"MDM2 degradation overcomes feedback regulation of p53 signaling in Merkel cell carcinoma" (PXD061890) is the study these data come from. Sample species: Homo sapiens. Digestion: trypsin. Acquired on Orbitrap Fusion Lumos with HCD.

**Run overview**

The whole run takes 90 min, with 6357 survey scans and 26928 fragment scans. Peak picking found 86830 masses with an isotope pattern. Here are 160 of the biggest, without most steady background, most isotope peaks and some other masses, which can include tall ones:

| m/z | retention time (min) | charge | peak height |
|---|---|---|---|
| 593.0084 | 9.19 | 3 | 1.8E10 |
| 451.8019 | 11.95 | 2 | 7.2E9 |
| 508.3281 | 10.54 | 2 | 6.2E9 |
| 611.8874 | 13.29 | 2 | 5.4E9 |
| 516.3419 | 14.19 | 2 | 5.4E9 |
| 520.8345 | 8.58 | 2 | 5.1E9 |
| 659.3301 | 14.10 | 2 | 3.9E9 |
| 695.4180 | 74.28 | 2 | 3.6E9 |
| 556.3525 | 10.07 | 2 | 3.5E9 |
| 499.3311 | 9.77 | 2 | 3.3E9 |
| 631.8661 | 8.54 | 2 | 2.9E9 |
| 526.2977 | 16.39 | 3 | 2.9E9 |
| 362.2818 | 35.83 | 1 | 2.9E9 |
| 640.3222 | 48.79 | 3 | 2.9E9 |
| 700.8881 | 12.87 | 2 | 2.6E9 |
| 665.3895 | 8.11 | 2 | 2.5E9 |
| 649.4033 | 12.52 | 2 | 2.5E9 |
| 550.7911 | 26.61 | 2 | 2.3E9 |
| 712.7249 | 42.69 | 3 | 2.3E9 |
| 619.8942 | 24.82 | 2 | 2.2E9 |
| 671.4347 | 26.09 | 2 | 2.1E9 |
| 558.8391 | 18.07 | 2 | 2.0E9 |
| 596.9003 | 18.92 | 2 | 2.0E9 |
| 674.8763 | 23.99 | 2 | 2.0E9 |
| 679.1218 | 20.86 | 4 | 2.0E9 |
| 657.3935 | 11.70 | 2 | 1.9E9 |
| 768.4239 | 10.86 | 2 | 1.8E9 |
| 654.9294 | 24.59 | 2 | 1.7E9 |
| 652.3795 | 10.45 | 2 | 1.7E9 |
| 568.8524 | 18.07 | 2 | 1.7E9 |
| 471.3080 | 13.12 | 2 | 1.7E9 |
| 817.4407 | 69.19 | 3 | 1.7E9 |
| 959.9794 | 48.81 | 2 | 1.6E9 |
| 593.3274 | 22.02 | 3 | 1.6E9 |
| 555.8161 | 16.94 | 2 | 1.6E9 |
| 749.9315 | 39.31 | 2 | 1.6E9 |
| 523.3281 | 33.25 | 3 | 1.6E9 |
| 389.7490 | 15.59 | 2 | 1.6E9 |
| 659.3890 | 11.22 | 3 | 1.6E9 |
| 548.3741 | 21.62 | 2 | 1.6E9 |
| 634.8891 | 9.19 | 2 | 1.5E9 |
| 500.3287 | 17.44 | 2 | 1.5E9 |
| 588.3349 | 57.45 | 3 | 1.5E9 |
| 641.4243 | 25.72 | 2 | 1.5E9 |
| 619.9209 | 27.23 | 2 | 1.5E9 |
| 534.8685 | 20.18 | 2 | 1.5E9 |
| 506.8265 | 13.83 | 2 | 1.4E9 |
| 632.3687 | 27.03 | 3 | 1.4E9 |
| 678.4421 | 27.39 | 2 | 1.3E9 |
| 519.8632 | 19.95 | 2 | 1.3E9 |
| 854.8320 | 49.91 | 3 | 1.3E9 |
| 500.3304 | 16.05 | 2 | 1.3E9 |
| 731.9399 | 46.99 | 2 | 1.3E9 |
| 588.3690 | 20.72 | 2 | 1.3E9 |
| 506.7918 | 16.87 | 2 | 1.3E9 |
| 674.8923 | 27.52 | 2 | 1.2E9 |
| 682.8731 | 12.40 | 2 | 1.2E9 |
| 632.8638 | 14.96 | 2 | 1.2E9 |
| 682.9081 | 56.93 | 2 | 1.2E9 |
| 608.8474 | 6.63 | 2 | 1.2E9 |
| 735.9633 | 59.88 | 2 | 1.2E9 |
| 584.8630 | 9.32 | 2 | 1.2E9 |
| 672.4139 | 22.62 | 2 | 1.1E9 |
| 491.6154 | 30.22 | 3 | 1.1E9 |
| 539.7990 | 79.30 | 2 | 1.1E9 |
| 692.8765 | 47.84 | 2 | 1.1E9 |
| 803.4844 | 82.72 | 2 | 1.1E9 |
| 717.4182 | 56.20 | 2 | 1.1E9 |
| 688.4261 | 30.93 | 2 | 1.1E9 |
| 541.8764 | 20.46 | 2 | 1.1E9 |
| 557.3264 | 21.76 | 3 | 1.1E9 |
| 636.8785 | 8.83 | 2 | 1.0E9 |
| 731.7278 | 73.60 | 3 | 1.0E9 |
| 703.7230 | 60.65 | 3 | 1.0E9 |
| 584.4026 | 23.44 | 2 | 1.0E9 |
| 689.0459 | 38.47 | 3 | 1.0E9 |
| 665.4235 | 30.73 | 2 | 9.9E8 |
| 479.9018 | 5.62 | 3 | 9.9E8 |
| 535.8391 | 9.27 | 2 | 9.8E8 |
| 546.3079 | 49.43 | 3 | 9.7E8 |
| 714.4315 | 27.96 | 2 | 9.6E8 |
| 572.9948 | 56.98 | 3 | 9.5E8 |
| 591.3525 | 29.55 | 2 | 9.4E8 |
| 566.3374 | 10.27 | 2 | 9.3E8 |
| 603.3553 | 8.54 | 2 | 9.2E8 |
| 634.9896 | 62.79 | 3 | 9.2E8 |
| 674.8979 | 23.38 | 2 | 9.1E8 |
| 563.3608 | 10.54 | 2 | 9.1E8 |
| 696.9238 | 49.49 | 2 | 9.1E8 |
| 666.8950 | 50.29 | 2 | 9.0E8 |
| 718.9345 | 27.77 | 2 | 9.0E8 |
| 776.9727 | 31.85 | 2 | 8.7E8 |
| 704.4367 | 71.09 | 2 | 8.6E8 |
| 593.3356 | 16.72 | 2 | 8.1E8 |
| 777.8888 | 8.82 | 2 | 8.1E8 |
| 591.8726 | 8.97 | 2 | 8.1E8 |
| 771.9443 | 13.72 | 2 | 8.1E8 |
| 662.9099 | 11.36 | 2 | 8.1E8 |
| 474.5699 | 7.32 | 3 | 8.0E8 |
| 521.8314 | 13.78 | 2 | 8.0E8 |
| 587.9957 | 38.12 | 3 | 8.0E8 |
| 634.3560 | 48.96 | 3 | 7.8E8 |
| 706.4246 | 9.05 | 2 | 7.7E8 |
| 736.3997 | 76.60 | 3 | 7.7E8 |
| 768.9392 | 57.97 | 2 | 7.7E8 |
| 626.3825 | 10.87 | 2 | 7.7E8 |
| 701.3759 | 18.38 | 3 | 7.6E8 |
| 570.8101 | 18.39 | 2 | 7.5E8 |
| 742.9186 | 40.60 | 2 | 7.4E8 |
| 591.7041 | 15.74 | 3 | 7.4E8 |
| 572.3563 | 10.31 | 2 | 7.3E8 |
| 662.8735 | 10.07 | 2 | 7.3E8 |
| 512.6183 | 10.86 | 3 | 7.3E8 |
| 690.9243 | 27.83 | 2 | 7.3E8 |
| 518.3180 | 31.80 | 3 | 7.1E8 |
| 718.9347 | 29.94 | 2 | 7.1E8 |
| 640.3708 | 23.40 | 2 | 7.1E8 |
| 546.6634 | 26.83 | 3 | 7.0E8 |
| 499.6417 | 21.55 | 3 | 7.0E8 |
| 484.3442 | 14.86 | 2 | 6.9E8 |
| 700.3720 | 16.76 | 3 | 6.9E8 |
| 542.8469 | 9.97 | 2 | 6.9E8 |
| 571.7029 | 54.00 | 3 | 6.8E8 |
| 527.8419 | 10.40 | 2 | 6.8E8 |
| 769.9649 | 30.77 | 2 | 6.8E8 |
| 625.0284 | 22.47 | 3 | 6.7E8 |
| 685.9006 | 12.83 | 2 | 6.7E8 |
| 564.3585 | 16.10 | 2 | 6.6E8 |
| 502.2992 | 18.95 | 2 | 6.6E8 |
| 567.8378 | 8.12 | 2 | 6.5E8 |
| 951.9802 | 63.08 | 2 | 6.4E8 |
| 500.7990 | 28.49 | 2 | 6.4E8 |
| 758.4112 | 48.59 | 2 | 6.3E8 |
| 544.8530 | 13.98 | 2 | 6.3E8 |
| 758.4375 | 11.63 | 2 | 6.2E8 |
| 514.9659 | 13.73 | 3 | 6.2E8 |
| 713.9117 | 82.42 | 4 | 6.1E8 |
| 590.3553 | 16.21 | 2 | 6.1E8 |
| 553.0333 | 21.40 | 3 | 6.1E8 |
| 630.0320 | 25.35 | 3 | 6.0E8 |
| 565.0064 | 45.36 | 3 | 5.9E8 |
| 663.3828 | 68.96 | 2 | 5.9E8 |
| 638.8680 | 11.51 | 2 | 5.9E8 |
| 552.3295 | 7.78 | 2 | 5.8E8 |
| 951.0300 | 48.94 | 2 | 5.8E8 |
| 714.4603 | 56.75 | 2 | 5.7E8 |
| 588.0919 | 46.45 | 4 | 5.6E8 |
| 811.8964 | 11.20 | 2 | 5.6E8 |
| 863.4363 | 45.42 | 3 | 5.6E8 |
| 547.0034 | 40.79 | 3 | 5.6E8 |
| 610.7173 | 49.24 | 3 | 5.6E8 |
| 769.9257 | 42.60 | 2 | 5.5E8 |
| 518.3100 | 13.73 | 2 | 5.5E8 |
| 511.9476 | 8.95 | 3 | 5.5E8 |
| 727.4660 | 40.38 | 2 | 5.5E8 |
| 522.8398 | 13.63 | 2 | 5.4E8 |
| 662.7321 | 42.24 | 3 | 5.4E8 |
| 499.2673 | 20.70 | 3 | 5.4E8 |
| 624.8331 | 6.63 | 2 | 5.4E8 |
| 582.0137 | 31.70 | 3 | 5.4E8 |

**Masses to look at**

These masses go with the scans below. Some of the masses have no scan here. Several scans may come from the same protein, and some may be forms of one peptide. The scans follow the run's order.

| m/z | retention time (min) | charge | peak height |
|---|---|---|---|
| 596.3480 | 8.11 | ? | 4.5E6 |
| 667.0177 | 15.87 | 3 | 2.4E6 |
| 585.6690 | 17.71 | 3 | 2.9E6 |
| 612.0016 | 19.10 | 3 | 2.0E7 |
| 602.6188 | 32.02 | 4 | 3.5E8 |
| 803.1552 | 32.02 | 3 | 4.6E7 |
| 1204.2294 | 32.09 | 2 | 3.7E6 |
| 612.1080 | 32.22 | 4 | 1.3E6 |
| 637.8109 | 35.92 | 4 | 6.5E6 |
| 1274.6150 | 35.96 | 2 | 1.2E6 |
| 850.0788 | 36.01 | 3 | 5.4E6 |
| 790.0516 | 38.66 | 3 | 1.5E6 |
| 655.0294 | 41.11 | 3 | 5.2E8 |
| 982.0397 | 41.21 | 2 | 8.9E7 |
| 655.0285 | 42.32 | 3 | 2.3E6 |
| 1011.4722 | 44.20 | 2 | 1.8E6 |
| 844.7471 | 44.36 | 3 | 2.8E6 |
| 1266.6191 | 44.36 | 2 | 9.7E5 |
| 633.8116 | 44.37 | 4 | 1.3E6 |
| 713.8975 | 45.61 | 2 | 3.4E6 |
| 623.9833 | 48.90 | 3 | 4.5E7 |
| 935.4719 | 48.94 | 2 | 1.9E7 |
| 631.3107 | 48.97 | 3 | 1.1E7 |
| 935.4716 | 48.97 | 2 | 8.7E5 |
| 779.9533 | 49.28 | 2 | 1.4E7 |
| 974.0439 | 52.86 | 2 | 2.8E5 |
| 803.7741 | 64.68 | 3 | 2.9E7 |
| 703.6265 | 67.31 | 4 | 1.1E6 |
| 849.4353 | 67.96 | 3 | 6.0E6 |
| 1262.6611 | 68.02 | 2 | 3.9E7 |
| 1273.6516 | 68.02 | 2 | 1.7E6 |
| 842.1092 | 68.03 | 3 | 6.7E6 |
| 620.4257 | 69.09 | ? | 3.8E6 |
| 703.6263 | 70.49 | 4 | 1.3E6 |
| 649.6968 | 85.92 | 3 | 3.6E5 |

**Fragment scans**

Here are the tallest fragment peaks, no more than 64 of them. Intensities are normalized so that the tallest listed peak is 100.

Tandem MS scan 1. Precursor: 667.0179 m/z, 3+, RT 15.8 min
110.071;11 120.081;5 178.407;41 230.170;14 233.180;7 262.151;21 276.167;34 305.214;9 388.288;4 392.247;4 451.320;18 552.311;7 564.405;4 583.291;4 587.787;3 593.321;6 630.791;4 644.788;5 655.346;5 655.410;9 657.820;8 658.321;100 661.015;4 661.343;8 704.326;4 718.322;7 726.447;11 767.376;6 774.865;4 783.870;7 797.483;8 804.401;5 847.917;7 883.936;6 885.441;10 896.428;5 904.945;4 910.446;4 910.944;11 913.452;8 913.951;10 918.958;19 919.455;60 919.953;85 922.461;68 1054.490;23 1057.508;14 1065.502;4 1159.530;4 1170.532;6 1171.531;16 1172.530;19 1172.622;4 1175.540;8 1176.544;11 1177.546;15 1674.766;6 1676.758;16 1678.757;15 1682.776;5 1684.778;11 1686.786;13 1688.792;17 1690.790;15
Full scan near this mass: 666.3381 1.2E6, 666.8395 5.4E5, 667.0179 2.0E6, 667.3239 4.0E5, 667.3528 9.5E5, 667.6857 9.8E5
Interpreted peaks: {"y1+ +K(tmtpro)": 451.320, "y3+ +GF": 655.410, "y4+ +A": 726.447, "y5+ +A": 797.483, "b2+ +(tmtpro)-M(ox)M": 583.291, "b4+ +PS": 767.376, "b7+ +PNS": 1065.502, "b12++": 774.865, "precursor-H2O+++": 661.015, "precursor-NH3+++": 661.343, "imm(H)": 110.071, "imm(F)": 120.081, "intact tag": 305.214}
Best match: (tmtpro)-M(ox)MPSPNSHAAGFK(tmtpro)
Probability correct: 0.45
Other contenders: (tmtpro)-MM(ox)PSPNSHAAGFK(tmtpro) 0.40
Same sequence; the site is what is uncertain.
Source protein: Transcription factor 20 (TCF20, Q9UGU0)

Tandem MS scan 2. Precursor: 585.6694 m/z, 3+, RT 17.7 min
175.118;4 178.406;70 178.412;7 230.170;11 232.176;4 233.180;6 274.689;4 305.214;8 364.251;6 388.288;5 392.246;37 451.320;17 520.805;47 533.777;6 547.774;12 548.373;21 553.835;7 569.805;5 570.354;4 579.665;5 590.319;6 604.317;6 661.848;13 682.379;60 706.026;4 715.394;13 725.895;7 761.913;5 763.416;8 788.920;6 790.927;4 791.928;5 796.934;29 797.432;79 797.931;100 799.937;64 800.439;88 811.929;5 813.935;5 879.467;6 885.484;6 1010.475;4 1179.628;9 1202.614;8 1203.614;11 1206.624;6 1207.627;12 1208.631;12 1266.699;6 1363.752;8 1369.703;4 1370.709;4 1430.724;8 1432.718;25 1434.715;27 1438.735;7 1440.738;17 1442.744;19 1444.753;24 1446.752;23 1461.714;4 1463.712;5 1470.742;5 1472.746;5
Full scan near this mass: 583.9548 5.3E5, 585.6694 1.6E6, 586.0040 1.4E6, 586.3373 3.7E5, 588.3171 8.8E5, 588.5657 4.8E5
Interpreted peaks: no assignments
Best match: unknown

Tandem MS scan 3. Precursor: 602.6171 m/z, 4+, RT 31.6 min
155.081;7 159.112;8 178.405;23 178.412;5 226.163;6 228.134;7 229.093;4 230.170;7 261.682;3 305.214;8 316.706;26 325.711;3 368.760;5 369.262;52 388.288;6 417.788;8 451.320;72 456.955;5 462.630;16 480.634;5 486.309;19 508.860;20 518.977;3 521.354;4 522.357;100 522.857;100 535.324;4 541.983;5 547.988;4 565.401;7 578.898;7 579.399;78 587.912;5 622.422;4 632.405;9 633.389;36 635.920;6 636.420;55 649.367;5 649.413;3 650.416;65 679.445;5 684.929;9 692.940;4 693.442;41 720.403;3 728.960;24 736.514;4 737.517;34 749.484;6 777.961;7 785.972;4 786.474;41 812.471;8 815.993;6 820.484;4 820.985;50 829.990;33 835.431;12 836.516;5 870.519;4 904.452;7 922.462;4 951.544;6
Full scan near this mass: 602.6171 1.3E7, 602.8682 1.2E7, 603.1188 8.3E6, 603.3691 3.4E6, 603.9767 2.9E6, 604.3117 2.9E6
Interpreted peaks: {"y1+ +K(tmtpro)": 451.320, "y1++": 226.163, "y2+ +A": 522.357, "y2++": 261.682, "y3+ +Q": 650.416, "y3++": 325.711, "y4+ +V": 749.484, "y5+ +S": 836.516, "y6+ +D": 951.544, "b1+ +(tmtpro)-K(tmtpro)": 737.517, "b1++": 369.262, "b2++ +P": 417.788, "b4++ +PL": 522.857, "b5++ +L": 579.399, "b6++ +N": 636.420, "b7++ +N": 693.442, "b8++ +A": 728.960, "b9++ +D": 786.474, "b10++ +S": 829.990, "y3-H2O+": 632.405, "y3-NH3+": 633.389, "b7-NH3++": 684.929, "b9-NH3++": 777.961, "b10-H2O++": 820.985, "b11-H2O++": 870.519, "internal LN": 228.134, "internal NN": 229.093, "internal PPLLN": 535.324, "internal PPLLNN": 649.367, "intact tag": 305.214}
Best match: (tmtpro)-K(tmtpro)PPLLNNADSVQAK(tmtpro)
Probability correct: 0.99
Source protein: Poly [ADP-ribose] polymerase 1 (PARP1, P09874)

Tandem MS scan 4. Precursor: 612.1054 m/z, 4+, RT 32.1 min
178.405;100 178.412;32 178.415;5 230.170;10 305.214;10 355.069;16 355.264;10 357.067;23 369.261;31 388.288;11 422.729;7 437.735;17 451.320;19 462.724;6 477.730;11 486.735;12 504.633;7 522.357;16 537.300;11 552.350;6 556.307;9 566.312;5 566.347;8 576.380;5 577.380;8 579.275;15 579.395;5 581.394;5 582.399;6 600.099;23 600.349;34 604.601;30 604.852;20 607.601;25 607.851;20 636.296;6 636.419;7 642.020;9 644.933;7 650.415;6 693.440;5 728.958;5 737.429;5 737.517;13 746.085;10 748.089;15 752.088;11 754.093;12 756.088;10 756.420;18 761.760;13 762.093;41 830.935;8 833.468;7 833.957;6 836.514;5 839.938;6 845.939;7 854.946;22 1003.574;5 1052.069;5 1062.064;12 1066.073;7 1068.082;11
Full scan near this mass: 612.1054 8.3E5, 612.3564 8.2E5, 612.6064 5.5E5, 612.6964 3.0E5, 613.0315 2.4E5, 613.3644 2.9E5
Compared with scan 3, the neutral mass is about 37.95 Da heavier. The peaks in common include that scan's b5++, b6++, b7++, b8++, y1+, y2+, y3+ and y5+.
Interpreted peaks: {"y1+ +K(tmtpro)": 451.320, "y2+ +A": 522.357, "y3+ +Q": 650.415, "y5+ +SV": 836.514, "y13++": 854.946, "b1+ +(tmtpro)-K(tmtpro)": 737.517, "b1++": 369.261, "b5++": 579.395, "b6++ +N": 636.419, "b7++ +N": 693.440, "b8++ +A": 728.958, "y6-NH3++": 486.735, "y8-NH3++": 579.275, "y9-NH3++": 636.296, "y13-H2O++": 845.939, "precursor-H2O++++": 607.601, "precursor-NH3++++": 607.851, "intact tag": 305.214}
Best match: (tmtpro)-K(tmtpro)PPLLNNADSVQAK(tmtpro) with a calcium ion in place of two protons (+37.947 Da) (unlocalised)
Probability correct: 0.90
Source protein: Poly [ADP-ribose] polymerase 1 (PARP1, P09874)

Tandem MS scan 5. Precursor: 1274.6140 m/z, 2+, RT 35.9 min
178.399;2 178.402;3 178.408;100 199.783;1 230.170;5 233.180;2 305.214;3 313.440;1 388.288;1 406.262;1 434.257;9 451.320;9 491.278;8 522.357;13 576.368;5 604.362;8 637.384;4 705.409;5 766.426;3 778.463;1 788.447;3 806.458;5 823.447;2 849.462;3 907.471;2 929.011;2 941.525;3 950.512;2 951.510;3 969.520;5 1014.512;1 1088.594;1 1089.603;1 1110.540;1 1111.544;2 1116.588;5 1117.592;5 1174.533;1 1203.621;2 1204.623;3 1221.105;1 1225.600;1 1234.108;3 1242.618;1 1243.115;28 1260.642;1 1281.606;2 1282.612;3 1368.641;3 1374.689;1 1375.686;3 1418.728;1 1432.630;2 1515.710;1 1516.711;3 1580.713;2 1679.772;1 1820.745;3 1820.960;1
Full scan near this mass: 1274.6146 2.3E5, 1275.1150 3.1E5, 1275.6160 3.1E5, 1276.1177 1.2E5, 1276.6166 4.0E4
Interpreted peaks: {"y1+ +K(tmtpro)": 451.320, "y2+ +A": 522.357, "y3+ +D": 637.384, "y4+ +E": 766.426, "y6+ +TM(ox)": 1014.512, "y7+ +C(cam)": 1174.533, "y10+ +SGN": 1432.630, "b1+ +(tmtpro)-E": 434.257, "b2+ +G": 491.278, "b3+ +I": 604.362, "b4+ +T": 705.409, "b5+ +T": 806.458, "b6+ +Y": 969.520, "b7+ +F": 1116.588, "b8+ +S": 1203.621, "b9+ +G": 1260.642, "b10+ +N": 1374.689, "y5-CH4SO+": 849.462, "y6-CH4SO+": 950.512, "y7-CH4SO+": 1110.540, "y9-CH4SO+": 1281.606, "y10-CH4SO+": 1368.641, "y11-CH4SO+": 1515.710, "b5-H2O+": 788.447, "b6-H2O+": 951.510, "b11-H2O+": 1516.711, "a1+": 406.262, "a3+": 576.368, "a5+": 778.463, "a6+": 941.525, "a7+": 1088.594, "precursor-CH4SO++": 1242.618, "intact tag": 305.214, "a7+ isotope": 1089.603, "b7+ isotope": 1117.592, "y9-CH4SO+ isotope": 1282.612}
Best match: (tmtpro)-EGITTYFSGNC(cam)TM(ox)EDAK(tmtpro)
Probability correct: 0.99
Source protein: Dipeptidyl peptidase 3 (DPP3, Q9NY33)

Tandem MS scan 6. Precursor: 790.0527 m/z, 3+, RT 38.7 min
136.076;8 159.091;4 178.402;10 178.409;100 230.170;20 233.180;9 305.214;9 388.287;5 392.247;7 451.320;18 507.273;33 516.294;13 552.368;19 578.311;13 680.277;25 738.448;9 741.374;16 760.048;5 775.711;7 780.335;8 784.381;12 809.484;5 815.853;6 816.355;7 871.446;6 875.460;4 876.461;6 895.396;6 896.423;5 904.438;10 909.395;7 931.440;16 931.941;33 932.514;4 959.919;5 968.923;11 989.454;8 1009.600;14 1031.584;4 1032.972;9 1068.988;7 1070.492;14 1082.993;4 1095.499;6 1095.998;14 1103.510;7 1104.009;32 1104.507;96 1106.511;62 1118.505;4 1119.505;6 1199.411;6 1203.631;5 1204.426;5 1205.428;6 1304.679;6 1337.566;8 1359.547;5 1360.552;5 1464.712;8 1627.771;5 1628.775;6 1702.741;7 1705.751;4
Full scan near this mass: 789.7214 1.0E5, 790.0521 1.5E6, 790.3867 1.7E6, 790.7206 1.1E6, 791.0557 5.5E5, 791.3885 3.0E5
Interpreted peaks: no assignments
Best match: not identified

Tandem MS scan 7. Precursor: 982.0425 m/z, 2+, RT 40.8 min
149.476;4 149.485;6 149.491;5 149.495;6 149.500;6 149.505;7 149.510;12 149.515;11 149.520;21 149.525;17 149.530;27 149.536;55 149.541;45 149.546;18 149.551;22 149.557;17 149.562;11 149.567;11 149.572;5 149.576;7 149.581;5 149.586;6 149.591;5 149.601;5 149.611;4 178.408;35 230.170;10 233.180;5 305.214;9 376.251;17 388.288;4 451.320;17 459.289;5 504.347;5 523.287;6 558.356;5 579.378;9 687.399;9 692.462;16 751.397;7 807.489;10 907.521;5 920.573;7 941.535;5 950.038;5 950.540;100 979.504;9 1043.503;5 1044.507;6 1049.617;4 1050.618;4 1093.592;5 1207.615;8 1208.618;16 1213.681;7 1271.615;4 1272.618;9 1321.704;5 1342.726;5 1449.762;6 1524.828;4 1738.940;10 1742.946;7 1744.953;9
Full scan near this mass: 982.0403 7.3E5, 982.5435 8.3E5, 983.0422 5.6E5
Interpreted peaks: {"y1+ +K(tmtpro)": 451.320, "y2+ +Q": 579.378, "y3+ +L": 692.462, "y4+ +D": 807.489, "y5+ +I": 920.573, "y6+ +E": 1049.617, "b1+ +(tmtpro)-A": 376.251, "b2+ +M(ox)": 523.287, "b4+ +VE": 751.397, "b6+ +YE": 1043.503, "b8+ +ID": 1271.615, "b2-CH4SO+": 459.289, "b3-CH4SO+": 558.356, "b4-CH4SO+": 687.399, "b6-CH4SO+": 979.504, "b8-CH4SO+": 1207.615, "precursor-CH4SO++": 950.038, "intact tag": 305.214, "y6+ isotope": 1050.618}
Best match: (tmtpro)-AM(ox)VEYEIDLQK(tmtpro)
Probability correct: 0.90
Source protein: Poly [ADP-ribose] polymerase 1 (PARP1, P09874)

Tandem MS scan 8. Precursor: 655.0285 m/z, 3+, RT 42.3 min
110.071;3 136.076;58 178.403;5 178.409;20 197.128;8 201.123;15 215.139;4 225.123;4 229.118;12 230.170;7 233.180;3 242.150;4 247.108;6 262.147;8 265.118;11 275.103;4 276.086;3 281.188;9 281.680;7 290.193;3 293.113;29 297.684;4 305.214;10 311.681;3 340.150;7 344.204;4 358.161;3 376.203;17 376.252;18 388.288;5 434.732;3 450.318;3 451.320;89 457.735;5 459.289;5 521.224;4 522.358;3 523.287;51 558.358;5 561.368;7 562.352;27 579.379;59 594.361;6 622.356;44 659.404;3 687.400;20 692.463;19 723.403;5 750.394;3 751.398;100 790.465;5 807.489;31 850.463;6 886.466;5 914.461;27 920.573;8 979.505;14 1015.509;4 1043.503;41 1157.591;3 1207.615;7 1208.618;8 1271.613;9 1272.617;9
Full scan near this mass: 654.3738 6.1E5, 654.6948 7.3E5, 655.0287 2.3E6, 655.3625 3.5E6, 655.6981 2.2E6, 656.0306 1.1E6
The same neutral mass as scan 7, at another charge, but 2 min later. Shared peaks include that scan's b4+, b6+, b8+, y1+, y2+, y3+, y4+ and y5+.
Interpreted peaks: {"y1+ +K(tmtpro)": 451.320, "y2+ +Q": 579.379, "y2++": 290.193, "y3+ +L": 692.463, "y4+ +D": 807.489, "y5+ +I": 920.573, "b1+ +(tmtpro)-A": 376.252, "b2+ +M(ox)": 523.287, "b3+ +V": 622.356, "b4+ +E": 751.398, "b5+ +Y": 914.461, "b6+ +E": 1043.503, "b8+ +ID": 1271.613, "y2-H2O+": 561.368, "y2-NH3+": 562.352, "y2-NH3++": 281.680, "y4-NH3+": 790.465, "b2-CH4SO+": 459.289, "b3-CH4SO+": 558.358, "b4-CH4SO+": 687.400, "b5-CH4SO+": 850.463, "b6-CH4SO+": 979.505, "b8-CH4SO+": 1207.615, "a3+": 594.361, "a4+": 723.403, "a5+": 886.466, "a6+": 1015.509, "internal VE-CO": 201.123, "internal VE": 229.118, "internal LQ": 242.150, "internal EY-CO": 265.118, "internal EY-H2O": 275.103, "internal EY": 293.113, "internal EID-H2O": 340.150, "internal EID": 358.161, "internal VEYE": 521.224, "imm(Y)": 136.076, "intact tag": 305.214, "b8-CH4SO+ isotope": 1208.618, "b8+ isotope": 1272.617}
Best match: (tmtpro)-AM(ox)VEYEIDLQK(tmtpro)
Probability correct: 0.99
Source protein: Poly [ADP-ribose] polymerase 1 (PARP1, P09874)

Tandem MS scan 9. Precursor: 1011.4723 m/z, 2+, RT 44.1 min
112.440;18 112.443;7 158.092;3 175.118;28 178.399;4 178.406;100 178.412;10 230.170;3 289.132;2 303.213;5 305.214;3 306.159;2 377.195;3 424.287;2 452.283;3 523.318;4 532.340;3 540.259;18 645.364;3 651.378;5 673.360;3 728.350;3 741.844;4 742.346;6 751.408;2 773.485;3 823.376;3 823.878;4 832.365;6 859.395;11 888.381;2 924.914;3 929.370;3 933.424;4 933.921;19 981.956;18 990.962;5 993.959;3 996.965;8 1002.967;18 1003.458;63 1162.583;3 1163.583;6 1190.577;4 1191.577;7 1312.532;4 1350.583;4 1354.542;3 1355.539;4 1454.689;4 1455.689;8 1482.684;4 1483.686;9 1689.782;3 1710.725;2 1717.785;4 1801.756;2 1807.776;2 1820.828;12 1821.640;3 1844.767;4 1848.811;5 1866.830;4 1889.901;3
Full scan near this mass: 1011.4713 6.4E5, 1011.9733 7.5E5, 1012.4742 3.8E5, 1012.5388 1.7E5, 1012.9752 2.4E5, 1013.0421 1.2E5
Interpreted peaks: no assignments
Best match: not identified

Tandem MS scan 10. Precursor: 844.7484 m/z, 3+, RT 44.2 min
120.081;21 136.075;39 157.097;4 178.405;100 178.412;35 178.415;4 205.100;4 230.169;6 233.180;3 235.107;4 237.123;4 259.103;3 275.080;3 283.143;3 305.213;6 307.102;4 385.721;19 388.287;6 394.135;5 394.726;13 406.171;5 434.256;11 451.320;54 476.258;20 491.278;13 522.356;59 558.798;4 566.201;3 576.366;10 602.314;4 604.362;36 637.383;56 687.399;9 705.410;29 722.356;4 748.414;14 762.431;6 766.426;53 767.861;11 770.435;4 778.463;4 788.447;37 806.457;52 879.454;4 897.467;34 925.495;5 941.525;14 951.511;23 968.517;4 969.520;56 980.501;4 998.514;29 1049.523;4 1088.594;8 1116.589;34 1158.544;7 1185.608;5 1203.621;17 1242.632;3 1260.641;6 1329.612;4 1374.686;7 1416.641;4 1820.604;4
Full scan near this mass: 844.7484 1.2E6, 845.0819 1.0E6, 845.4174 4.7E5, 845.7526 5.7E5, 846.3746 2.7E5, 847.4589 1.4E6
Against scan 5, the neutral mass is about 15.99 Da lighter. The peaks in common include that scan's b7+, b8+, b9+, b10+, y1+, y2+, y3+ and y4+. Shifted by that mass: scan 5's y6+ to 998.514, y7+ to 1158.544, y10+ to 1416.641.
Interpreted peaks: {"y1+ +K(tmtpro)": 451.320, "y2+ +A": 522.356, "y3+ +D": 637.383, "y4+ +E": 766.426, "y5+ +M": 897.467, "y6+ +T": 998.514, "y7+ +C(cam)": 1158.544, "y9+ +GN": 1329.612, "y10+ +S": 1416.641, "b1+ +(tmtpro)-E": 434.256, "b2+ +G": 491.278, "b3+ +I": 604.362, "b4+ +T": 705.410, "b5+ +T": 806.457, "b6+ +Y": 969.520, "b7+ +F": 1116.589, "b8+ +S": 1203.621, "b9+ +G": 1260.641, "b10+ +N": 1374.686, "y4-H2O+": 748.414, "y5-H2O+": 879.454, "y6-H2O+": 980.501, "b4-H2O+": 687.399, "b5-H2O+": 788.447, "b6-H2O+": 951.511, "b8-H2O+": 1185.608, "b9-H2O+": 1242.632, "a3+": 576.366, "a5+": 778.463, "a6+": 941.525, "a7+": 1088.594, "internal FS": 235.107, "internal SGN": 259.103, "internal NC(cam)": 275.080, "internal FSGN": 406.171, "imm(F)": 120.081, "imm(Y)": 136.075, "intact tag": 305.213}
Best match: (tmtpro)-EGITTYFSGNC(cam)TMEDAK(tmtpro)
Probability correct: 0.99
Source protein: Dipeptidyl peptidase 3 (DPP3, Q9NY33)

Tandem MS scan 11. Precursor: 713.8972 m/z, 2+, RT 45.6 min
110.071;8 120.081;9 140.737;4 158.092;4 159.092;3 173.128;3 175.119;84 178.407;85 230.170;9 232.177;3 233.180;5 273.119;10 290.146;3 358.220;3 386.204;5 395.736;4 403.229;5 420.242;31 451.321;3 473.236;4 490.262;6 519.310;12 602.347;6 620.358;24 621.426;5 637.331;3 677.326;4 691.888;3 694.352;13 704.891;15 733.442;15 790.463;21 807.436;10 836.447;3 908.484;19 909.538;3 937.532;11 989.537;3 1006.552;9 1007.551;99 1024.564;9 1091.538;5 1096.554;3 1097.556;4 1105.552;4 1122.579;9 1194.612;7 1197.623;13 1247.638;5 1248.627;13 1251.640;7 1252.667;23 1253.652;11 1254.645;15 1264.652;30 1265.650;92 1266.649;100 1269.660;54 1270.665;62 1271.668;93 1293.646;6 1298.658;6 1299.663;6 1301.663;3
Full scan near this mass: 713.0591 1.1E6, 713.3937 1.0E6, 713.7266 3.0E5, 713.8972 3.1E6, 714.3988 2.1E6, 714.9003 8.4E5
Interpreted peaks: {"y1+ +R": 175.119, "y2+ +D": 290.146, "y3+ +L": 403.229, "y4+ +S": 490.262, "y5+ +F": 637.331, "y6+ +G": 694.352, "y7+ +I": 807.436, "y8+ +T": 908.484, "y9+ +V": 1007.551, "b1+ +(tmtpro)-D": 420.242, "b2+ +V": 519.310, "b3+ +T": 620.358, "b4+ +I": 733.442, "b5+ +G": 790.463, "b6+ +F": 937.532, "b7+ +S": 1024.564, "b9+ +LD": 1252.667, "y1-NH3+": 158.092, "y2-NH3+": 273.119, "y3-NH3+": 386.204, "y4-NH3+": 473.236, "y6-NH3+": 677.326, "y9-H2O+": 989.537, "b3-H2O+": 602.347, "b7-H2O+": 1006.552, "a6+": 909.538, "precursor-H2O++": 704.891, "imm(F)": 120.081}
Best match: (tmtpro)-DVTIGFSLDR
Probability correct: 0.99
Source protein: Protein GPR107 (GPR107, Q5VW38)

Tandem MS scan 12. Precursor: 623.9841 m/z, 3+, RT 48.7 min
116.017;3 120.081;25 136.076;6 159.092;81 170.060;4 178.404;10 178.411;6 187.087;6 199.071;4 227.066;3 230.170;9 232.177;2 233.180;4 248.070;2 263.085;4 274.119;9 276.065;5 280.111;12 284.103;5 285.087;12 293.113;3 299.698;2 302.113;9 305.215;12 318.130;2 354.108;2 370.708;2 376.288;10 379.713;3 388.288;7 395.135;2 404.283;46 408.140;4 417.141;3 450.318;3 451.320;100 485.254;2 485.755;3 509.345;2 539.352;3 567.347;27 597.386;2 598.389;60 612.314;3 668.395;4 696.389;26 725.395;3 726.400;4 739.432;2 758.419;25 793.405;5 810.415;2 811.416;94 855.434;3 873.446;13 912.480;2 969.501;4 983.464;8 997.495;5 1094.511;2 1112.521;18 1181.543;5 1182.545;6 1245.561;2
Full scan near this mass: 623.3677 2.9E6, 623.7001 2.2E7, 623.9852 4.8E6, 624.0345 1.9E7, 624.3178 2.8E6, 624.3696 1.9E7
Interpreted peaks: {"y1+ +K(tmtpro)": 451.320, "y2+ +F": 598.389, "y2++": 299.698, "y3+ +C(cam)": 758.419, "y3++": 379.713, "y4+ +D": 873.446, "b1+ +(tmtpro)-V": 404.283, "b2+ +Y": 567.347, "b3+ +E": 696.389, "b4+ +D": 811.416, "b5+ +W": 997.495, "b6+ +D": 1112.521, "y4-H2O+": 855.434, "b4-H2O+": 793.405, "b6-H2O+": 1094.511, "a1+": 376.288, "a2+": 539.352, "a3+": 668.395, "a5+": 969.501, "internal DC(cam)-CO": 248.070, "internal DW-CO": 274.119, "internal DC(cam)": 276.065, "internal YE": 293.113, "internal DW": 302.113, "internal YED": 408.140, "internal DWD": 417.141, "imm(F)": 120.081, "imm(Y)": 136.076, "imm(W)": 159.092, "intact tag": 305.215}
Best match: (tmtpro)-VYEDWDC(cam)FK(tmtpro)
Probability correct: 0.99
Source protein: Mini-chromosome maintenance complex-binding protein (MCMBP, Q9BTE3)

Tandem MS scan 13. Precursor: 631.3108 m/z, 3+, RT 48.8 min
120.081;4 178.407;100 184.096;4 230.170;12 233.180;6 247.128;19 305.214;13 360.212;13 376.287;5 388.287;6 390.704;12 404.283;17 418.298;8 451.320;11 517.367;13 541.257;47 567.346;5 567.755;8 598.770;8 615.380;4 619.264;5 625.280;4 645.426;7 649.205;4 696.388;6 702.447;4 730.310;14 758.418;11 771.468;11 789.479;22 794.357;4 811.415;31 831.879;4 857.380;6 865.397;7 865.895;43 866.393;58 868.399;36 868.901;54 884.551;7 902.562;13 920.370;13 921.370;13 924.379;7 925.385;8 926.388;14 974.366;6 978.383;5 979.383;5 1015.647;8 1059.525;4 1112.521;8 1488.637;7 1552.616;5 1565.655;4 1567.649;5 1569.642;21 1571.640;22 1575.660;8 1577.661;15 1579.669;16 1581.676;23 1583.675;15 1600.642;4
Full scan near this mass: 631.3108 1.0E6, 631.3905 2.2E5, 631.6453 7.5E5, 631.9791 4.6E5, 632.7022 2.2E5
Relative to scan 12, this peptide measures about 21.98 Da heavier. Recurring here: scan 12's b1+, b2+, b3+, b4+, y1+ and y3+.
Interpreted peaks: {"y1+ +K(tmtpro)": 451.320, "y3+ +C(cam)F": 758.418, "y5++ +WD(na)": 541.257, "y6++ +D": 598.770, "y8+ +YE": 1488.637, "b1+ +(tmtpro)-V": 404.283, "b2+ +Y": 567.346, "b3+ +E": 696.388, "b4+ +D": 811.415, "a1+": 376.287, "imm(F)": 120.081, "intact tag": 305.214}
Best match: (tmtpro)-VYEDWDC(cam)FK(tmtpro) and a sodium ion in place of a proton (+21.982 Da), position not fixed by the fragments
Probability correct: 0.90
Source protein: Mini-chromosome maintenance complex-binding protein (MCMBP, Q9BTE3)

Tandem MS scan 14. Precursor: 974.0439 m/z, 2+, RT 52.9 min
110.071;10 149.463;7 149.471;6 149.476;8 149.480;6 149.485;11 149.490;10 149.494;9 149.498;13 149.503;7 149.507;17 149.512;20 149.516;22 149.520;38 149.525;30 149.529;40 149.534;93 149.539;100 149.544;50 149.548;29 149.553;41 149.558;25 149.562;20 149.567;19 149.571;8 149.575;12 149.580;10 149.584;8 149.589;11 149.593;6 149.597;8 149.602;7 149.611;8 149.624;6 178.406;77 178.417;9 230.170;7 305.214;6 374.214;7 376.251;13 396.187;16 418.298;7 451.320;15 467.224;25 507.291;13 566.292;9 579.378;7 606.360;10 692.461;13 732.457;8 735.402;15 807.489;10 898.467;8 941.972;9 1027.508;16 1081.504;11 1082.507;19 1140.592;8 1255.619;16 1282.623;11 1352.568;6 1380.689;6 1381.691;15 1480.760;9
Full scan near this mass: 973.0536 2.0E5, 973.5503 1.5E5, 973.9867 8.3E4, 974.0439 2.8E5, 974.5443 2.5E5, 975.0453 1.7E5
Compared with scan 8, the neutral mass is about 15.99 Da lighter. Recurring here: that scan's b1+, y1+, y2+, y3+ and y4+. Moved by the same mass: that scan's b2+ to 507.291, b3+ to 606.360, b4+ to 735.402, b5+ to 898.467, b6+ to 1027.508.
Interpreted peaks: {"y1+ +K(tmtpro)": 451.320, "y2+ +Q": 579.378, "y3+ +L": 692.461, "y4+ +D": 807.489, "b1+ +(tmtpro)-A": 376.251, "b2+ +M": 507.291, "b3+ +V": 606.360, "b4+ +E": 735.402, "b5+ +Y": 898.467, "b6+ +E": 1027.508, "b7+ +I": 1140.592, "b8+ +D": 1255.619, "intact tag": 305.214}
Best match: (tmtpro)-AMVEYEIDLQK(tmtpro)
Probability correct: 0.90
Source protein: Poly [ADP-ribose] polymerase 1 (PARP1, P09874)

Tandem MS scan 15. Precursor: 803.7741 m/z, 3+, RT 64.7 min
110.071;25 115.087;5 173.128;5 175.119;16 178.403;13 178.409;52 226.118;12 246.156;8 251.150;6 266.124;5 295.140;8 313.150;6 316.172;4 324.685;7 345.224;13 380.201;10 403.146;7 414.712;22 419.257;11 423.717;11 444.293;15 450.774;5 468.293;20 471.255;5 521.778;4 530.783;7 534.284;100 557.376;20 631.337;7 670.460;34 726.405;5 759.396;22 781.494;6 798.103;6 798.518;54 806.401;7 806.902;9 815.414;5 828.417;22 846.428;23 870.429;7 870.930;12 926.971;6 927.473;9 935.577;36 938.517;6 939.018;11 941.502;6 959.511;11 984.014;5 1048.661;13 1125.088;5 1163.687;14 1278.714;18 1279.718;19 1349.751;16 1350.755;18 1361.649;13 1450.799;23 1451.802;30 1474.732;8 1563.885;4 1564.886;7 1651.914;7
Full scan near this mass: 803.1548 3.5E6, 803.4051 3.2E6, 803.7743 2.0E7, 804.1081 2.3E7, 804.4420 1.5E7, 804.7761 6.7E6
Interpreted peaks: {"y1+ +R": 175.119, "y2+ +A": 246.156, "y3+ +V": 345.224, "y4+ +V": 444.293, "y5+ +L": 557.376, "y6+ +L": 670.460, "y7+ +Q": 798.518, "y8+ +H": 935.577, "y8++": 468.293, "y9+ +L": 1048.661, "y10+ +D": 1163.687, "y11+ +D": 1278.714, "y12+ +A": 1349.751, "y13+ +T": 1450.799, "y14+ +I": 1563.885, "y17++ +PQS": 938.517, "b1+ +(tmtpro)-N": 419.257, "b2+ +D": 534.284, "b3+ +P": 631.337, "b4+ +Q": 759.396, "b5+ +S": 846.428, "b6+ +I": 959.511, "b10+": 1361.649, "b11+ +L": 1474.732, "b12++ +H": 806.401, "b13++ +Q": 870.429, "b14++ +L": 926.971, "y7-NH3+": 781.494, "b5-H2O+": 828.417, "b6-H2O+": 941.502, "precursor-NH3+++": 798.103, "internal PQ": 226.118, "internal LH": 251.150, "internal HQ": 266.124, "internal PQS-H2O": 295.140, "internal PQS": 313.150, "internal TADD": 403.146, "imm(H)": 110.071, "b12++ isotope": 806.902, "b13++ isotope": 870.930, "b14++ isotope": 927.473, "y17++ isotope": 939.018, "y11+ isotope": 1279.718, "y12+ isotope": 1350.755, "y13+ isotope": 1451.802, "y14+ isotope": 1564.886}
Best match: (tmtpro)-NDPQSITADDLHQLLVVAR
Probability correct: 0.99
Source protein: Mini-chromosome maintenance complex-binding protein (MCMBP, Q9BTE3)

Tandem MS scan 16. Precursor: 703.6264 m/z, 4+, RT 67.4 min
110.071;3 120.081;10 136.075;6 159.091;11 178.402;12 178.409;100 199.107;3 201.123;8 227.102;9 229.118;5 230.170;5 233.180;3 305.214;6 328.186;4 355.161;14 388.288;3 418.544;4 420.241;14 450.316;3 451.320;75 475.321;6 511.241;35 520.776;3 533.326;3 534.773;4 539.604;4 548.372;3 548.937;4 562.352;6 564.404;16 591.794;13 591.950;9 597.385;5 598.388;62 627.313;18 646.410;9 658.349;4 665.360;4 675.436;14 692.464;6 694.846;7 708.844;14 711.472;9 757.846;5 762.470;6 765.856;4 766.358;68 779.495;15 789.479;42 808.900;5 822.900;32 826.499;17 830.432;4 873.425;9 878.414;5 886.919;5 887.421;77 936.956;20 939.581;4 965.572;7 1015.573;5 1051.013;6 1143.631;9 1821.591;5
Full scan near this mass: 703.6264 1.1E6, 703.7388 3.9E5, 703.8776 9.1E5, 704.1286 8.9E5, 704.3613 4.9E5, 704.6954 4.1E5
Interpreted peaks: {"y1+ +K(tmtpro)": 451.320, "y2+ +F": 598.388, "y3+ +I": 711.472, "y4+ +D": 826.499, "y5+ +I": 939.581, "b1+ +(tmtpro)-N(deam)": 420.241, "b3+ +TH": 658.349, "b5+ +AT": 830.432, "b7++ +TH": 534.773, "b8++ +N": 591.794, "b9++ +A": 627.313, "b9+++": 418.544, "b10++ +Y": 708.844, "b11++ +D": 766.358, "b11+++": 511.241, "b12++ +L": 822.900, "b12+++": 548.937, "b13++ +E": 887.421, "b13+++": 591.950, "b14++ +V": 936.956, "b16++ +ID": 1051.013, "b11-NH3++": 757.846, "b13-H2O++": 878.414, "internal DL-CO": 201.123, "internal DL": 229.118, "internal VID": 328.186, "imm(H)": 110.071, "imm(F)": 120.081, "imm(Y)": 136.075, "intact tag": 305.214}
Best match: (tmtpro)-N(deam)THATTHNAYDLEVIDIFK(tmtpro)
Probability correct: 0.99
Source protein: Poly [ADP-ribose] polymerase 1 (PARP1, P09874)

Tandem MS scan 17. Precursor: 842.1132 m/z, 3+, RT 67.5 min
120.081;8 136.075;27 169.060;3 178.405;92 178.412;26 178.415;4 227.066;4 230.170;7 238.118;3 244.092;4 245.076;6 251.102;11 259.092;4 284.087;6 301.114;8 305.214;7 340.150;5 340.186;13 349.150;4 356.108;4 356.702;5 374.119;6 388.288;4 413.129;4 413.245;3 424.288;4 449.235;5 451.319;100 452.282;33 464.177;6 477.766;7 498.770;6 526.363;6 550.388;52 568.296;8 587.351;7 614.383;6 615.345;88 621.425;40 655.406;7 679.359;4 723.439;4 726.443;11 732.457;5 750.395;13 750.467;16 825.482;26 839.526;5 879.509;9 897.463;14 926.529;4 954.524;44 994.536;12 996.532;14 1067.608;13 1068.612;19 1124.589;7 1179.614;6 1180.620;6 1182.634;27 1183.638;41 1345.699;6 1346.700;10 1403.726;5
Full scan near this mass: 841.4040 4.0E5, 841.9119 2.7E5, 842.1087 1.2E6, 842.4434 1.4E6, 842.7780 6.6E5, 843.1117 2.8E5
Interpreted peaks: {"y1+ +K(tmtpro)": 451.319, "y2+ +V": 550.388, "y3+ +A": 621.425, "y4+ +E": 750.467, "y5+ +E": 879.509, "y6+ +D": 994.536, "y8+ +GQ": 1179.614, "b1+ +(tmtpro)-F": 452.282, "b2+ +Y": 615.345, "b4+ +PL": 825.482, "b5+ +E": 954.524, "b6+ +I": 1067.608, "b7+ +D": 1182.634, "b8+ +Y": 1345.699, "y4-H2O+": 732.457, "a1+": 424.288, "a2+": 587.351, "a5+": 926.529, "internal DE-H2O": 227.066, "internal QD": 244.092, "internal DE": 245.076, "internal EE": 259.092, "internal GQD": 301.114, "internal PLE": 340.186, "internal YGQ": 349.150, "internal DEE-H2O": 356.108, "internal DEE": 374.119, "internal DYGQ": 464.177, "internal PLEID": 568.296, "imm(F)": 120.081, "imm(Y)": 136.075, "intact tag": 305.214, "y8+ isotope": 1180.620}
Best match: (tmtpro)-FYPLEIDYGQDEEAVK(tmtpro)
Probability correct: 0.99
Source protein: Poly [ADP-ribose] polymerase 1 (PARP1, P09874)

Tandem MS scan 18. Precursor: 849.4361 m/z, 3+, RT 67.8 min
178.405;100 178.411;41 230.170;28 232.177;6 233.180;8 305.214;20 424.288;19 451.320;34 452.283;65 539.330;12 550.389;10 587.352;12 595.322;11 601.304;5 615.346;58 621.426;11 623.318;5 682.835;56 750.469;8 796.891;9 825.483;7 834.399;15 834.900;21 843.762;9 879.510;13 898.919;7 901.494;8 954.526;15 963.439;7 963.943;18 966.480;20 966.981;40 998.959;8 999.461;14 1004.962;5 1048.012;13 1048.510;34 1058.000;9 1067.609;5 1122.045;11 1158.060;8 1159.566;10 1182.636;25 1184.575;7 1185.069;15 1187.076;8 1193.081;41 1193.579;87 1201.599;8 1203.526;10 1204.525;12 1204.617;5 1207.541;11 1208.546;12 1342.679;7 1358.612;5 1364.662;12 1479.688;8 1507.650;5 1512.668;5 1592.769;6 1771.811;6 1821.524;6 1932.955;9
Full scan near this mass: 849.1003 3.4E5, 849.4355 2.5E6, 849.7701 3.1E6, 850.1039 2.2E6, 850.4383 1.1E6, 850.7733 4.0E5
Relative to scan 17, the neutral mass is about 21.97 Da heavier. The peaks in common include that scan's b5+, b6+, b7+, y1+, y2+, y3+, y4+ and y5+. Moved by the same mass: that scan's y8+ to 1201.599.
Interpreted peaks: {"y1+ +K(tmtpro)": 451.320, "y2+ +V": 550.389, "y3+ +A": 621.426, "y4+ +E": 750.469, "y5+ +E": 879.510, "y8+ +GQD(na)": 1201.599, "y8++": 601.304, "y9+ +Y": 1364.662, "y9++": 682.835, "y10+ +D": 1479.688, "y11+ +I": 1592.769, "y11++": 796.891, "y14++ +PLE": 966.480, "y15++ +Y": 1048.012, "b1+ +(tmtpro)-F": 452.283, "b2+ +Y": 615.346, "b4+ +PL": 825.483, "b5+ +E": 954.526, "b6+ +I": 1067.609, "b7+ +D": 1182.636, "y8-NH3+": 1184.575, "a1+": 424.288, "a2+": 587.352, "precursor-NH3+++": 843.762, "intact tag": 305.214, "y14++ isotope": 966.981}
Best match: (tmtpro)-FYPLEIDYGQDEEAVK(tmtpro), carrying a sodium ion in place of a proton (+21.982 Da) at an undetermined site
Probability correct: 0.90
Source protein: Poly [ADP-ribose] polymerase 1 (PARP1, P09874)

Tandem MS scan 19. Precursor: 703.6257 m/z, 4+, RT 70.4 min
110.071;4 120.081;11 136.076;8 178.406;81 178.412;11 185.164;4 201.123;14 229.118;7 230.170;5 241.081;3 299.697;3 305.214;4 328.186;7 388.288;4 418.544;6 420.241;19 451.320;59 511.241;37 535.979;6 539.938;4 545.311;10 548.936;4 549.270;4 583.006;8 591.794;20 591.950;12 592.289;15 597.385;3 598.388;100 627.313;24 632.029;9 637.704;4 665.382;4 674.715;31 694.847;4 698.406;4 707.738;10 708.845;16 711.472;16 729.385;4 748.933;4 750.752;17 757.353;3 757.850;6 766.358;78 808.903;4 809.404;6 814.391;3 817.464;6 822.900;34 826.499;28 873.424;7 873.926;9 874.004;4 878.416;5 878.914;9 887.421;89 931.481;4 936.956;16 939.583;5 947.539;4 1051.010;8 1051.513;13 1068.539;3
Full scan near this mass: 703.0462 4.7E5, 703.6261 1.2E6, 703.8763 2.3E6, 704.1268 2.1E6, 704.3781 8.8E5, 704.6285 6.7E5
Same precursor as scan 16, but 3 min later. Recurring here: that scan's b13+++, b14++, b16++, y1+, y2+, y3+, y4+ and y5+.
Interpreted peaks: {"y1+ +K(tmtpro)": 451.320, "y2+ +F": 598.388, "y2++": 299.697, "y3+ +I": 711.472, "y4+ +D": 826.499, "y5+ +I": 939.583, "y9++": 698.406, "b1+ +(tmtpro)-N(deam)": 420.241, "b4+ +THA": 729.385, "b6+ +TT": 931.481, "b7+ +H": 1068.539, "b8++ +N": 591.794, "b9++ +A": 627.313, "b9+++": 418.544, "b10++ +Y": 708.845, "b11++ +D": 766.358, "b11+++": 511.241, "b12++ +L": 822.900, "b12+++": 548.936, "b13++ +E": 887.421, "b13+++": 591.950, "b14++ +V": 936.956, "b16++ +ID": 1051.010, "b7-NH3+": 1051.513, "b11-H2O++": 757.353, "b11-NH3++": 757.850, "b12-NH3++": 814.391, "b13-H2O++": 878.416, "b13-NH3++": 878.914, "internal DL-CO": 201.123, "internal DL": 229.118, "internal VID": 328.186, "imm(H)": 110.071, "imm(F)": 120.081, "imm(Y)": 136.076, "intact tag": 305.214, "b12+++ isotope": 549.270, "b13+++ isotope": 592.289}
Best match: (tmtpro)-N(deam)THATTHNAYDLEVIDIFK(tmtpro)
Probability correct: 0.99
Source protein: Poly [ADP-ribose] polymerase 1 (PARP1, P09874)

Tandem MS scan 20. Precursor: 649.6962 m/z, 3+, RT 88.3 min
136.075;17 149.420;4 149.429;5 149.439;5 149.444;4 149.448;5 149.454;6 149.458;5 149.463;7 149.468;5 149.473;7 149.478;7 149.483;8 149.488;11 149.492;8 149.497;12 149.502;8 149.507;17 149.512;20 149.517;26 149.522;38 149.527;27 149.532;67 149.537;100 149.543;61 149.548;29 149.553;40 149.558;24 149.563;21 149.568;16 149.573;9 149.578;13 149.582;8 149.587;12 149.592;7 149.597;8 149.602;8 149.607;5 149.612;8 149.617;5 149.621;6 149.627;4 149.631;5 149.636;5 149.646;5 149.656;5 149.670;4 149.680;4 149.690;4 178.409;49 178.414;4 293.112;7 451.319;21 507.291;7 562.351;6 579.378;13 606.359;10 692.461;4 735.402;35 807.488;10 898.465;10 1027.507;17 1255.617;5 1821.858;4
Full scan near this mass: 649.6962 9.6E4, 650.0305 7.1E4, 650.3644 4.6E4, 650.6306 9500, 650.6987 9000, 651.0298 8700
The same neutral mass as scan 14, at another charge, but 35 min later. The peaks in common include that scan's b4+, b5+, b6+, b8+, y1+, y2+, y3+ and y4+.
Interpreted peaks: {"y1+ +K(tmtpro)": 451.319, "y2+ +Q": 579.378, "y3+ +L": 692.461, "y4+ +D": 807.488, "b2+ +(tmtpro)-AM": 507.291, "b3+ +V": 606.359, "b4+ +E": 735.402, "b5+ +Y": 898.465, "b6+ +E": 1027.507, "b8+ +ID": 1255.617, "y2-NH3+": 562.351, "imm(Y)": 136.075}
Best match: (tmtpro)-AMVEYEIDLQK(tmtpro)
Probability correct: 0.99
Source protein: Poly [ADP-ribose] polymerase 1 (PARP1, P09874)

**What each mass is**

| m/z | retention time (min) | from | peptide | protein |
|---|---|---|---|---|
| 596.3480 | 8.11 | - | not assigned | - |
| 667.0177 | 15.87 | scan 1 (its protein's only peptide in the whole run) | (tmtpro)-M(ox)MPSPNSHAAGFK(tmtpro) (site uncertain) | TCF20 (rests on one peptide) |
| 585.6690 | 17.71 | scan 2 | not assigned | - |
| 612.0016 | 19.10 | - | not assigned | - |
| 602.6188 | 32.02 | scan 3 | (tmtpro)-K(tmtpro)PPLLNNADSVQAK(tmtpro) | PARP1 |
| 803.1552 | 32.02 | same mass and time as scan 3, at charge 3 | (tmtpro)-K(tmtpro)PPLLNNADSVQAK(tmtpro) | PARP1 |
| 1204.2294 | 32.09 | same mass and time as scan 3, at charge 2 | (tmtpro)-K(tmtpro)PPLLNNADSVQAK(tmtpro) | PARP1 |
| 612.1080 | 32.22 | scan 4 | (tmtpro)-K(tmtpro)PPLLNNADSVQAK(tmtpro) + a calcium ion in place of two protons (+37.947 Da) (site open) | PARP1 |
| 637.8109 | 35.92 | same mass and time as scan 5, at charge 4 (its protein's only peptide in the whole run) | (tmtpro)-EGITTYFSGNC(cam)TM(ox)EDAK(tmtpro) | DPP3 (rests on one peptide) |
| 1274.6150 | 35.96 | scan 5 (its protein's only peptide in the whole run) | (tmtpro)-EGITTYFSGNC(cam)TM(ox)EDAK(tmtpro) | DPP3 (rests on one peptide) |
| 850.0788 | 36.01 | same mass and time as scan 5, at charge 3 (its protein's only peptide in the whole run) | (tmtpro)-EGITTYFSGNC(cam)TM(ox)EDAK(tmtpro) | DPP3 (rests on one peptide) |
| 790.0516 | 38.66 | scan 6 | not assigned | - |
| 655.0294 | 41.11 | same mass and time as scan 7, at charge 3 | (tmtpro)-AM(ox)VEYEIDLQK(tmtpro) | PARP1 |
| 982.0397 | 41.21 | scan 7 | (tmtpro)-AM(ox)VEYEIDLQK(tmtpro) | PARP1 |
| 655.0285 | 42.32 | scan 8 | (tmtpro)-AM(ox)VEYEIDLQK(tmtpro) | PARP1 |
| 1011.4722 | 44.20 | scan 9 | not assigned | - |
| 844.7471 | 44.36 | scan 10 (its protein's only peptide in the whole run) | (tmtpro)-EGITTYFSGNC(cam)TMEDAK(tmtpro) | DPP3 (rests on one peptide) |
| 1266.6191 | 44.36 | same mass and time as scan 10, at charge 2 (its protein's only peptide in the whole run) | (tmtpro)-EGITTYFSGNC(cam)TMEDAK(tmtpro) | DPP3 (rests on one peptide) |
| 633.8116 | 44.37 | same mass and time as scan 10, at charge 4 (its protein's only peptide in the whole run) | (tmtpro)-EGITTYFSGNC(cam)TMEDAK(tmtpro) | DPP3 (rests on one peptide) |
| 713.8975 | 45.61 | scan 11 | (tmtpro)-DVTIGFSLDR | GPR107 |
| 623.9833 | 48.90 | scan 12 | (tmtpro)-VYEDWDC(cam)FK(tmtpro) | MCMBP |
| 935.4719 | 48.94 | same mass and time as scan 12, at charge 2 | (tmtpro)-VYEDWDC(cam)FK(tmtpro) | MCMBP |
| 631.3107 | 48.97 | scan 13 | (tmtpro)-VYEDWDC(cam)FK(tmtpro) plus a sodium ion in place of a proton (+21.982 Da), site not determined | MCMBP |
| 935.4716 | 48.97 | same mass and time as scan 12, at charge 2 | (tmtpro)-VYEDWDC(cam)FK(tmtpro) | MCMBP |
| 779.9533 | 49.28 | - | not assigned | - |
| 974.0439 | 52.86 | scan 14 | (tmtpro)-AMVEYEIDLQK(tmtpro) | PARP1 |
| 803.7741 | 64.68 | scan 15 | (tmtpro)-NDPQSITADDLHQLLVVAR | MCMBP |
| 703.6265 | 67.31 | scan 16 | (tmtpro)-N(deam)THATTHNAYDLEVIDIFK(tmtpro) | PARP1 |
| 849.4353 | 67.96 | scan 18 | (tmtpro)-FYPLEIDYGQDEEAVK(tmtpro), carrying a sodium ion in place of a proton (+21.982 Da) at an undetermined site | PARP1 |
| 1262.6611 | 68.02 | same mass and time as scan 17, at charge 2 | (tmtpro)-FYPLEIDYGQDEEAVK(tmtpro) | PARP1 |
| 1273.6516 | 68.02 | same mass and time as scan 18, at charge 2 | (tmtpro)-FYPLEIDYGQDEEAVK(tmtpro) + a sodium ion in place of a proton (+21.982 Da) (site open) | PARP1 |
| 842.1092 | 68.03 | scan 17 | (tmtpro)-FYPLEIDYGQDEEAVK(tmtpro) | PARP1 |
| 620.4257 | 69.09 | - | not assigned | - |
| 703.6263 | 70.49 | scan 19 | (tmtpro)-N(deam)THATTHNAYDLEVIDIFK(tmtpro) | PARP1 |
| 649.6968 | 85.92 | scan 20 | (tmtpro)-AMVEYEIDLQK(tmtpro) | PARP1 |

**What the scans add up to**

- Scans 3, 4, 7, 8, 14, 16, 17, 18, 19 and 20: 4 peptides of Poly [ADP-ribose] polymerase 1 (PARP1, P09874). These scans cover residues 638-653, 685-695, 748-761 and 820-838 of its 1014 residues.
- Scans 12, 13 and 15: 2 peptides of Mini-chromosome maintenance complex-binding protein (MCMBP, Q9BTE3). These scans cover residues 243-251 and 583-601 of its 642 residues.